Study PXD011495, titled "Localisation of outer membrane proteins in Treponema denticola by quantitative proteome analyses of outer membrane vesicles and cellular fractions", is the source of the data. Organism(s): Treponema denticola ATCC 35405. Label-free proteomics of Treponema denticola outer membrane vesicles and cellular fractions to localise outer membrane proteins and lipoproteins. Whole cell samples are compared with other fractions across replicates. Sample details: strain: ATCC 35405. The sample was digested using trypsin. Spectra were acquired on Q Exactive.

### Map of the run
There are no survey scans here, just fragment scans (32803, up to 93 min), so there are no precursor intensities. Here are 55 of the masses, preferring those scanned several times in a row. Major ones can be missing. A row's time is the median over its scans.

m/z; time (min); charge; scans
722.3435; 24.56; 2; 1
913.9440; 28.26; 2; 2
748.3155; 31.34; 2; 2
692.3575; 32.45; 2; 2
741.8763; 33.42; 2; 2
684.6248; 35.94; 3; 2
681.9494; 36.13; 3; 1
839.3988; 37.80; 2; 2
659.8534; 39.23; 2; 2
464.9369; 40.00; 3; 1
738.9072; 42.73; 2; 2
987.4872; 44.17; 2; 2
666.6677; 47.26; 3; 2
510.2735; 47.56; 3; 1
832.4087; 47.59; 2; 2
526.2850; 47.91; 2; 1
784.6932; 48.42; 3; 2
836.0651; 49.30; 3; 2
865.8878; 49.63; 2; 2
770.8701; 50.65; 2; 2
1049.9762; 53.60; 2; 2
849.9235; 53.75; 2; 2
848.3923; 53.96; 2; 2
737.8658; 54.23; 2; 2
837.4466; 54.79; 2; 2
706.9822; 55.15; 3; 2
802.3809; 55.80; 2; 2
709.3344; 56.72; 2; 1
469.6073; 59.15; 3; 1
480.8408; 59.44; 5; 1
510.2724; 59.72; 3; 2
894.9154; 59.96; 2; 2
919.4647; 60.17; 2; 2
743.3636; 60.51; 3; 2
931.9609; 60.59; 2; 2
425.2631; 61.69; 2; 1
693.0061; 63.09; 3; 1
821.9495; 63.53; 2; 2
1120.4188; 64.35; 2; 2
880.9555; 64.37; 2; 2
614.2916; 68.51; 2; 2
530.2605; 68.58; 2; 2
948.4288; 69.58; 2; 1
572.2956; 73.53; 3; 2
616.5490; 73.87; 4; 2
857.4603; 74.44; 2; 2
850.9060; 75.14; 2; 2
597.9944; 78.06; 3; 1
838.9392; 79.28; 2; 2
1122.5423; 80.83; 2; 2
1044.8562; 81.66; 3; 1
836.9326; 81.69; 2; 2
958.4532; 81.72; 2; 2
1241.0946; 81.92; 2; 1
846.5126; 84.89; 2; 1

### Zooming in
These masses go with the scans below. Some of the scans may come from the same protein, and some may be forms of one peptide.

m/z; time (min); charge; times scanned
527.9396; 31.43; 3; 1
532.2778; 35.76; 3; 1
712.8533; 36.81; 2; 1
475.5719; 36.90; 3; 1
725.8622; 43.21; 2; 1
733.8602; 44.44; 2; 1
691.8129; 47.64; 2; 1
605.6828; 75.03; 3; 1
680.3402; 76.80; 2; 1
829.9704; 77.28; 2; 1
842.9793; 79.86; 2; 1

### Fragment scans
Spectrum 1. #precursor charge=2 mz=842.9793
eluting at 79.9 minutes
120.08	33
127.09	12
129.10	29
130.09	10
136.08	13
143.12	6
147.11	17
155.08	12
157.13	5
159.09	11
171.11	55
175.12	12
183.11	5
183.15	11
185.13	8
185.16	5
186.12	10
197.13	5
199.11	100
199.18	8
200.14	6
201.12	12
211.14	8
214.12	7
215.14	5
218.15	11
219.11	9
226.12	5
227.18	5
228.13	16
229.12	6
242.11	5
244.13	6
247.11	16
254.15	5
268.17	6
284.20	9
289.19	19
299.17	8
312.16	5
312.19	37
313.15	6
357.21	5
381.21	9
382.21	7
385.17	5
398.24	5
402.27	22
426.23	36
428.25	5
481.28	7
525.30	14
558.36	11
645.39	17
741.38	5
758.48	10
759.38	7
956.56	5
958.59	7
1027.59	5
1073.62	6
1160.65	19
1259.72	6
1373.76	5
Fragment ions: 147.11: y1, 218.15: y2, 289.19: y3, 402.27: y4, 558.36: y6, 645.39: y7, 758.48: y8, 958.59: y10, 1073.62: y11, 1160.65: y12, 1259.72: y13, 1373.76: y14, 199.11: b2, 312.19: b3, 426.23: b4, 525.30: b5, 129.10: y1-H2O, 130.09: y1-NH3, 200.14: y2-H2O, 201.12: y2-NH3, 171.11: a2, 284.20: a3, 398.24: a4, 157.13: int. AL-CO, 185.13: int. AL, 186.12: int. NV-CO, 199.18: int. LL-CO, 214.12: int. NV, 226.12: int. SGV-H2O, 227.18: int. LL, 228.13: int. LN, 244.13: int. SGV, 299.17: int. ALN, 357.21: int. LSGV
Candidates:
1. [Delta:H(2)C(2)]-TALNVSDSLLSGVIAAK (prob. 90%)
Source protein: Sodium/dicarboxylate symporter family protein (TDE_0130, Q73RF9)

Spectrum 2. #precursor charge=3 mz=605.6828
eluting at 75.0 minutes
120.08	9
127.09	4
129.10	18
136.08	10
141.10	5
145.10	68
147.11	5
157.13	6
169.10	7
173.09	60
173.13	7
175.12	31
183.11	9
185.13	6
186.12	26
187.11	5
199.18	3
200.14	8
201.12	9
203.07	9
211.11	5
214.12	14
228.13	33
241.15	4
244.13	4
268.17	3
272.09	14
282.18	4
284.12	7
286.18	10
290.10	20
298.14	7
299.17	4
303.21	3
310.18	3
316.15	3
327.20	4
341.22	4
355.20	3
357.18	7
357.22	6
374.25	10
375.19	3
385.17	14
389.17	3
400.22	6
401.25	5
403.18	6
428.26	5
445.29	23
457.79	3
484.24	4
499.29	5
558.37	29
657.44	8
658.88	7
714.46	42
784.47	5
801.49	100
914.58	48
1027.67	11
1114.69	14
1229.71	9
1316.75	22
Fragment ions: 175.12: y1, 303.21: y2, 374.25: y3, 445.29: y4, 558.37: y5, 657.44: y6, 714.46: y7, 801.49: y8, 401.25: y8++, 914.58: y9, 457.79: y9++, 1027.67: y10, 1114.69: y11, 1229.71: y12, 1316.75: y13, 658.88: y13++, 173.09: b2, 286.18: b3, 400.22: b4, 499.29: b5, 357.22: y3-NH3, 428.26: y4-NH3, 784.47: y8-NH3, 268.17: b3-H2O, 145.10: a2, 157.13: int. AL-CO, 169.10: int. VS-H2O, 173.13: int. SL-CO, 183.11: int. SL-H2O, 185.13: int. AL, 186.12: int. NV-CO, 187.11: int. VS, 200.14: int. AK, 201.12: int. SL, 203.07: int. SD, 214.12: int. NV, 228.13: int. LN, 244.13: int. SGV, 272.09: int. SDS-H2O, 290.10: int. SDS, 298.14: int. DSL-H2O, 299.17: int. ALN, 316.15: int. DSL, 327.20: int. LNV, 341.22: int. GVIA, 389.17: int. VSDS, 403.18: int. SDSL
Candidates:
1. TALNVSDSLLSGVIAAKR (prob. 99%)
Source protein: Sodium/dicarboxylate symporter family protein (TDE_0130, Q73RF9)

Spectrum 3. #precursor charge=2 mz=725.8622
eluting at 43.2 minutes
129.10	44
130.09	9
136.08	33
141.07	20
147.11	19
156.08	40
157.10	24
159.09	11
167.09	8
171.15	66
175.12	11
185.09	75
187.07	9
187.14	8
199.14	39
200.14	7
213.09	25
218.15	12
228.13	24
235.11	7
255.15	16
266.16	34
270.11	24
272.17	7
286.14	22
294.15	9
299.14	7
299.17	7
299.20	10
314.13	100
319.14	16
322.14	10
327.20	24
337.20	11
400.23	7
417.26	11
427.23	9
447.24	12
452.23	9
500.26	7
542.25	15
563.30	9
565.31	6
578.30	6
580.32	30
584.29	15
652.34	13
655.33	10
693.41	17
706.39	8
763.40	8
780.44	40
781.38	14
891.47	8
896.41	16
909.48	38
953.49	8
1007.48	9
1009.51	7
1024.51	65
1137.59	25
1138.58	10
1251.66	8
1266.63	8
Fragment ions: 147.11: y1, 417.26: y3, 580.32: y4, 693.41: y5, 780.44: y6, 909.48: y7, 1024.51: y8, 1137.59: y9, 1266.63: y10, 185.09: b2, 314.13: b3, 542.25: b5, 129.10: y1-H2O, 130.09: y1-NH3, 400.23: y3-NH3, 563.30: y4-NH3, 891.47: y7-H2O, 1007.48: y8-NH3, 157.10: a2, 286.14: a3, 187.07: int. GE, 136.08: imm. Y
Candidates:
1. [Delta:H(2)C(2)]-TGELDESIYNRK (prob. 85%)
2. none of these (prob. 15%)
Source protein: Sodium/dicarboxylate symporter family protein (TDE_0130, Q73RF9)

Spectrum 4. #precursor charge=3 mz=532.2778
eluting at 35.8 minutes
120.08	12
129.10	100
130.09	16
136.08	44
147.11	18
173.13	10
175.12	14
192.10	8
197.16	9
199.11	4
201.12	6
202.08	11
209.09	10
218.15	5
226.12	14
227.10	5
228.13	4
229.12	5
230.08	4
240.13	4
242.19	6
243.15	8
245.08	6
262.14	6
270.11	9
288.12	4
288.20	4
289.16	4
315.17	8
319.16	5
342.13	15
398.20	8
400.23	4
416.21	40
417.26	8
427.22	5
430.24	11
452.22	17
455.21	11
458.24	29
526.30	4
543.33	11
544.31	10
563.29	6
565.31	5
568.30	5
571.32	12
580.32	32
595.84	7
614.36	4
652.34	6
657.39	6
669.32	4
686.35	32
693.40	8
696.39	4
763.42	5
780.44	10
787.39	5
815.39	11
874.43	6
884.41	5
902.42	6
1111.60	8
Against scan 3, this peptide measures about 144.10 Da heavier. Recurring here: scan 3's y1, y4, y5 and y6. Shifted by that mass: scan 3's b3 to 458.24 (b4 here), b5 to 686.35 (b6 here).
Fragment ions: 147.11: y1, 580.32: y4, 693.40: y5, 780.44: y6, 458.24: b4, 571.32: b5, 686.35: b6, 815.39: b7, 902.42: b8, 129.10: y1-H2O, 130.09: y1-NH3, 400.23: y3-NH3, 563.29: y4-NH3, 669.32: b6-NH3, 884.41: b8-H2O, 430.24: a4, 543.33: a5, 787.39: a7, 874.43: a8, 136.08: imm. Y
Candidates:
1. RTGE[Methyl]LDESIYNRK (prob. 85%)
2. none of these (prob. 15%)
Source protein: Sodium/dicarboxylate symporter family protein (TDE_0130, Q73RF9)

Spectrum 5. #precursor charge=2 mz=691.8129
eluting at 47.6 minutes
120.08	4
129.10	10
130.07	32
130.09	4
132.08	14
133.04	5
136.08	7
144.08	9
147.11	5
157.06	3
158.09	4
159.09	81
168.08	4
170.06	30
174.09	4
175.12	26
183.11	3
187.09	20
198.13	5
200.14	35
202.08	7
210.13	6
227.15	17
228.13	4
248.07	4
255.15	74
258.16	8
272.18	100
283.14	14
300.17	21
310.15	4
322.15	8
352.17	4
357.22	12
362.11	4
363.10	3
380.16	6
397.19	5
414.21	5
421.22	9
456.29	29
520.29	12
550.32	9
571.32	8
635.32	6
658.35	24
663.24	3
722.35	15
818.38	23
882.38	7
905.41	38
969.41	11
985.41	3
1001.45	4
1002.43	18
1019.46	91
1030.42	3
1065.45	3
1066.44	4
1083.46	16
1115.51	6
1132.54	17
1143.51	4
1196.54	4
Fragment ions: 175.12: y1, 322.15: y2, 421.22: y3, 520.29: y4, 635.32: y5, 722.35: y6, 882.38: y7, 969.41: y8, 1083.46: y9, 1196.54: y10, 300.17: b2, 414.21: b3, 158.09: y1-NH3, 258.16: y2-CH4SO, 357.22: y3-CH4SO, 456.29: y4-CH4SO, 571.32: y5-CH4SO, 658.35: y6-CH4SO, 818.38: y7-CH4SO, 905.41: y8-CH4SO, 1019.46: y9-CH4SO, 1065.45: y9-H2O, 1132.54: y10-CH4SO, 397.19: b3-NH3, 272.18: a2, 362.11: int. NSC[Carbamidomethyl], 363.10: int. C[Carbamidomethyl]SD, 133.04: imm. C(cam), 159.09: imm. W
Candidates:
1. WLNSC[Carbamidomethyl]SDVVM[Oxidation]R (prob. 99%)
Source protein: Sodium/dicarboxylate symporter family protein (TDE_0130, Q73RF9)

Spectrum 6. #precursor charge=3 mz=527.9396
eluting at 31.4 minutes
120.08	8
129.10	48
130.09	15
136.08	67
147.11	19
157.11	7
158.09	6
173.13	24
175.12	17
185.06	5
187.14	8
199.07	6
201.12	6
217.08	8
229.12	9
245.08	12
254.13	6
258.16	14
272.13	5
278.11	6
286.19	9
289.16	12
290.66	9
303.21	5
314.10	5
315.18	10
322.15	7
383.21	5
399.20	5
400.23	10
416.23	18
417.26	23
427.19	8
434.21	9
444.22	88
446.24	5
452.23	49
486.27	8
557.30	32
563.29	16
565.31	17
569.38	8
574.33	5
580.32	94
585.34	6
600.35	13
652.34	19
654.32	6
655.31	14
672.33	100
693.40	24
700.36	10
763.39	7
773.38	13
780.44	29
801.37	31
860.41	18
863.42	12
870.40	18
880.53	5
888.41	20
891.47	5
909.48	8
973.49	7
Fragment ions: 147.11: y1, 303.21: y2, 417.26: y3, 580.32: y4, 290.66: y4++, 693.40: y5, 780.44: y6, 909.48: y7, 258.16: b2, 315.18: b3, 158.09: b3++, 444.22: b4, 557.30: b5, 672.33: b6, 801.37: b7, 888.41: b8, 129.10: y1-H2O, 130.09: y1-NH3, 286.19: y2-NH3, 400.23: y3-NH3, 563.29: y4-NH3, 891.47: y7-H2O, 446.24: y7-H2O++, 427.19: b4-NH3, 654.32: b6-H2O, 655.31: b6-NH3, 870.40: b8-H2O, 416.23: a4, 773.38: a7, 860.41: a8, 173.13: int. SI-CO, 199.07: int. ES-H2O, 201.12: int. SI, 217.08: int. ES, 229.12: int. LD, 245.08: int. DE, 278.11: int. YN, 434.21: int. YNR, 136.08: imm. Y
Candidates:
1. RTGELDESIYNRK at M+1 (prob. 99%)
Source protein: Sodium/dicarboxylate symporter family protein (TDE_0130, Q73RF9)

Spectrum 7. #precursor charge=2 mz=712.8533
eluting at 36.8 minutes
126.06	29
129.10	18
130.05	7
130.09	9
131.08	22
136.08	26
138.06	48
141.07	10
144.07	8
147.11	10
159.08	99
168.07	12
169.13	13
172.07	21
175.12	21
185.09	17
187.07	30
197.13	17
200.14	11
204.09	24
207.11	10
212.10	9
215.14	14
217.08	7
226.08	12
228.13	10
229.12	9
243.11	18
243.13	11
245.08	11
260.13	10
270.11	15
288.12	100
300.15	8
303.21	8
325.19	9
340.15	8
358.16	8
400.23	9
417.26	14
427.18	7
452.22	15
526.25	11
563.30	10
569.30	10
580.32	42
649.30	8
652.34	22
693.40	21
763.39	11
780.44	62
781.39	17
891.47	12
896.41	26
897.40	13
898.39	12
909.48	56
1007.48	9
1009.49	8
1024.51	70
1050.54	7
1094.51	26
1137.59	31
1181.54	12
Relative to scan 3, the neutral mass is about 26.02 Da lighter. The peaks in common include that scan's y1, y3, y4, y5, y6, y7, y8 and y9. Shifted by that mass: that scan's b2 to 159.08, b3 to 288.12.
Fragment ions: 147.11: y1, 303.21: y2, 417.26: y3, 580.32: y4, 693.40: y5, 780.44: y6, 909.48: y7, 1024.51: y8, 1137.59: y9, 569.30: y9++, 159.08: b2, 288.12: b3, 129.10: y1-H2O, 130.09: y1-NH3, 400.23: y3-NH3, 563.30: y4-NH3, 891.47: y7-H2O, 1007.48: y8-NH3, 141.07: b2-H2O, 270.11: b3-H2O, 131.08: a2, 260.13: a3, 187.07: int. GE, 215.14: int. EL-CO, 217.08: int. ES, 229.12: int. LD, 243.13: int. EL, 245.08: int. DE, 300.15: int. GEL, 340.15: int. ELD-H2O, 358.16: int. ELD, 136.08: imm. Y
Candidates:
1. TGELDESIYNRK (prob. 99%)
Source protein: Sodium/dicarboxylate symporter family protein (TDE_0130, Q73RF9)

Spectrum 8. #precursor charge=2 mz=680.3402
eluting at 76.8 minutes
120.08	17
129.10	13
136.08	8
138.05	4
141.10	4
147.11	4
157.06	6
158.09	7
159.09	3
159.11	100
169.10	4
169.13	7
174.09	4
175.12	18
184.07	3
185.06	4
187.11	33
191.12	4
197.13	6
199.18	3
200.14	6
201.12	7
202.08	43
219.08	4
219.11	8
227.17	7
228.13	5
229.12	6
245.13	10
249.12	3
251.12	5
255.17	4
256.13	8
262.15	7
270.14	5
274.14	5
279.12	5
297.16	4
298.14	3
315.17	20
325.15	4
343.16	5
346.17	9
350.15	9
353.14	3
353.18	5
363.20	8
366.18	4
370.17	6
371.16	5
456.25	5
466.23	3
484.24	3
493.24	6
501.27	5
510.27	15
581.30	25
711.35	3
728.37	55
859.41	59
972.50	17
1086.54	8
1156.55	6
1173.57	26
Fragment ions: 175.12: y1, 262.15: y2, 363.20: y3, 510.27: y4, 581.30: y5, 728.37: y6, 859.41: y7, 972.50: y8, 1086.54: y9, 1173.57: y10, 187.11: b2, 274.14: b3, 501.27: b5, 158.09: y1-NH3, 245.13: y2-NH3, 346.17: y3-NH3, 493.24: y4-NH3, 711.35: y6-NH3, 1156.55: y10-NH3, 169.10: b2-H2O, 256.13: b3-H2O, 370.17: b4-H2O, 371.16: b4-NH3, 484.24: b5-NH3, 159.11: a2, 174.09: int. SN-CO, 184.07: int. SN-H2O, 191.12: int. FA-CO, 200.14: int. NL-CO, 202.08: int. SN, 219.11: int. FA, 228.13: int. NL, 249.12: int. FT, 251.12: int. MF-CO, 279.12: int. MF, 297.16: int. SNL-H2O, 315.17: int. SNL, 350.15: int. MFA, 366.18: int. FAF, 120.08: imm. F
Candidates:
1. SVSNLMFAFTSR (prob. 99%)
Source protein: Sodium/dicarboxylate symporter family protein (TDE_0130, Q73RF9)

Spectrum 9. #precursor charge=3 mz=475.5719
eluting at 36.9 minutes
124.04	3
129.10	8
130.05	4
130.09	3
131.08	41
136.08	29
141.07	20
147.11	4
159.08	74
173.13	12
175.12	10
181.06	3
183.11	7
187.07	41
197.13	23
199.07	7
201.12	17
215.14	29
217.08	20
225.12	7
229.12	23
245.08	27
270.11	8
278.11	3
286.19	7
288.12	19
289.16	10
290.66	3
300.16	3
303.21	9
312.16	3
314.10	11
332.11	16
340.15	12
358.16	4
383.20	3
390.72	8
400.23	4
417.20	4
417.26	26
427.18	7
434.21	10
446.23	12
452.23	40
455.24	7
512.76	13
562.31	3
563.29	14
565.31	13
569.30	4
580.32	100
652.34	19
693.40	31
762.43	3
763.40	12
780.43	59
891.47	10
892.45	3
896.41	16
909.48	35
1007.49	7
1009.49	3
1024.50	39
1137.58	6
The same neutral mass as scan 7, at another charge and at about the same time. Recurring here: that scan's y3, y4, y5, y6, y7, y8, y9 and y9++.
Fragment ions: 147.11: y1, 303.21: y2, 417.26: y3, 580.32: y4, 290.66: y4++, 693.40: y5, 780.43: y6, 390.72: y6++, 909.48: y7, 455.24: y7++, 1024.50: y8, 512.76: y8++, 1137.58: y9, 569.30: y9++, 159.08: b2, 288.12: b3, 129.10: y1-H2O, 130.09: y1-NH3, 286.19: y2-NH3, 400.23: y3-NH3, 562.31: y4-H2O, 563.29: y4-NH3, 762.43: y6-H2O, 763.40: y6-NH3, 891.47: y7-H2O, 892.45: y7-NH3, 446.23: y7-H2O++, 1007.49: y8-NH3, 141.07: b2-H2O, 270.11: b3-H2O, 131.08: a2, 173.13: int. SI-CO, 183.11: int. SI-H2O, 187.07: int. GE, 199.07: int. ES-H2O, 201.12: int. SI, 217.08: int. ES, 229.12: int. LD, 245.08: int. DE, 278.11: int. YN, 300.16: int. GEL, 314.10: int. DES-H2O, 332.11: int. DES, 340.15: int. ELD-H2O, 358.16: int. ELD, 434.21: int. YNR, 136.08: imm. Y
Candidates:
1. TGELDESIYNRK (prob. 99%)
Source protein: Sodium/dicarboxylate symporter family protein (TDE_0130, Q73RF9)

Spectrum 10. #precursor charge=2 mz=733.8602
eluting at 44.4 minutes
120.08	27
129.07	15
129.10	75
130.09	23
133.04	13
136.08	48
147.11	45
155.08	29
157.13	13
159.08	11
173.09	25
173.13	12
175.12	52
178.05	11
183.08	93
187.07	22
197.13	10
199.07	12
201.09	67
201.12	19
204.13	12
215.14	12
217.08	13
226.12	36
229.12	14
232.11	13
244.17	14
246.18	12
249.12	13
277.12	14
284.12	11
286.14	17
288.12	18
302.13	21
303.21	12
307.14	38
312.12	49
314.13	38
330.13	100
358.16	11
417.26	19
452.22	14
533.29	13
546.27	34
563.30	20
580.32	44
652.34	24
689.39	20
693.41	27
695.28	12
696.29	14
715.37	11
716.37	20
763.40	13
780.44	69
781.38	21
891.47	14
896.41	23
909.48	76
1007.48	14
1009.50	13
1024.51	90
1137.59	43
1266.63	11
Compared with scan 9, this peptide measures about 42.01 Da heavier. Shared peaks include scan 9's y2, y3, y4, y5, y6, y7, y8 and y9. Shifted by that mass: scan 9's b2 to 201.09, b3 to 330.13.
Fragment ions: 147.11: y1, 303.21: y2, 417.26: y3, 580.32: y4, 693.41: y5, 780.44: y6, 909.48: y7, 1024.51: y8, 1137.59: y9, 1266.63: y10, 201.09: b2, 330.13: b3, 129.10: y1-H2O, 130.09: y1-NH3, 563.30: y4-NH3, 891.47: y7-H2O, 1007.48: y8-NH3, 183.08: b2-H2O, 312.12: b3-H2O, 173.09: a2, 302.13: a3, 159.08: int. GE-CO, 173.13: int. SI-CO, 187.07: int. GE, 199.07: int. ES-H2O, 201.12: int. SI, 217.08: int. ES, 229.12: int. LD, 358.16: int. ELD, 136.08: imm. Y
Candidates:
1. [Acetyl]-TGELDESIYNRK (prob. 90%)
Source protein: Sodium/dicarboxylate symporter family protein (TDE_0130, Q73RF9)

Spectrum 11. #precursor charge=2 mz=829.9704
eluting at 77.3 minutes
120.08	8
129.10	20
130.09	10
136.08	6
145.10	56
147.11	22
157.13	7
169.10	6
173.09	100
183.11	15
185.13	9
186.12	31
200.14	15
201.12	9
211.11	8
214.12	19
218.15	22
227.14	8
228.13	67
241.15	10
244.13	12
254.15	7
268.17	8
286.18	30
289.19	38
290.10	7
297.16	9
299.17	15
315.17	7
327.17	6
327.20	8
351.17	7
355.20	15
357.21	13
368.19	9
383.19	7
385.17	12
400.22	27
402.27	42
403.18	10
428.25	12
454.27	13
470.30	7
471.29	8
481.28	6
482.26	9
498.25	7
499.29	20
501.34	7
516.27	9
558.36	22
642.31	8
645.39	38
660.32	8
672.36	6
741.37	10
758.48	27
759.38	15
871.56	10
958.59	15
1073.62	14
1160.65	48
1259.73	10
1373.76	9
Against scan 1, this peptide measures about 26.02 Da lighter. Shared peaks include that scan's y6, y7, y8, y10, y11, y12, y13 and y14. Moved by the same mass: that scan's b2 to 173.09, b3 to 286.18, b4 to 400.22, b5 to 499.29.
Fragment ions: 147.11: y1, 218.15: y2, 289.19: y3, 402.27: y4, 501.34: y5, 558.36: y6, 645.39: y7, 758.48: y8, 871.56: y9, 958.59: y10, 1073.62: y11, 1160.65: y12, 1259.73: y13, 1373.76: y14, 173.09: b2, 286.18: b3, 400.22: b4, 499.29: b5, 129.10: y1-H2O, 130.09: y1-NH3, 200.14: y2-H2O, 201.12: y2-NH3, 268.17: b3-H2O, 481.28: b5-H2O, 482.26: b5-NH3, 145.10: a2, 471.29: a5, 157.13: int. AL-CO, 185.13: int. AL, 186.12: int. NV-CO, 214.12: int. NV, 228.13: int. LN, 244.13: int. SGV, 290.10: int. SDS, 299.17: int. ALN, 327.20: int. LNV, 357.21: int. LSGV, 403.18: int. SDSL
Candidates:
1. TALNVSDSLLSGVIAAK (prob. 99%)
Source protein: Sodium/dicarboxylate symporter family protein (TDE_0130, Q73RF9)

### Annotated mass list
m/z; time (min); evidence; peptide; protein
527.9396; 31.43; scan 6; RTGELDESIYNRK at M+1; Sodium/dicarboxylate symporter family protein (Q73RF9)
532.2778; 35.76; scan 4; RTGE[Methyl]LDESIYNRK; Sodium/dicarboxylate symporter family protein (Q73RF9)
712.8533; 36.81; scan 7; TGELDESIYNRK; Sodium/dicarboxylate symporter family protein (Q73RF9)
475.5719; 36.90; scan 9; TGELDESIYNRK; Sodium/dicarboxylate symporter family protein (Q73RF9)
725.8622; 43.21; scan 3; [Delta:H(2)C(2)]-TGELDESIYNRK; Sodium/dicarboxylate symporter family protein (Q73RF9)
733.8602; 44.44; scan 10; [Acetyl]-TGELDESIYNRK; Sodium/dicarboxylate symporter family protein (Q73RF9)
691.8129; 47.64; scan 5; WLNSC[Carbamidomethyl]SDVVM[Oxidation]R; Sodium/dicarboxylate symporter family protein (Q73RF9)
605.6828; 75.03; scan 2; TALNVSDSLLSGVIAAKR; Sodium/dicarboxylate symporter family protein (Q73RF9)
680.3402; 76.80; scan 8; SVSNLMFAFTSR; Sodium/dicarboxylate symporter family protein (Q73RF9)
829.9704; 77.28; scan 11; TALNVSDSLLSGVIAAK; Sodium/dicarboxylate symporter family protein (Q73RF9)
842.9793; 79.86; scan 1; [Delta:H(2)C(2)]-TALNVSDSLLSGVIAAK; Sodium/dicarboxylate symporter family protein (Q73RF9)

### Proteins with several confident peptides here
- Scans 1, 2, 3, 4, 5, 6, 7, 8, 9, 10 and 11: 6 peptides of Sodium/dicarboxylate symporter family protein (TDE_0130, Q73RF9). These scans cover residues 215-225, 293-304 and 423-452 of its 457 residues.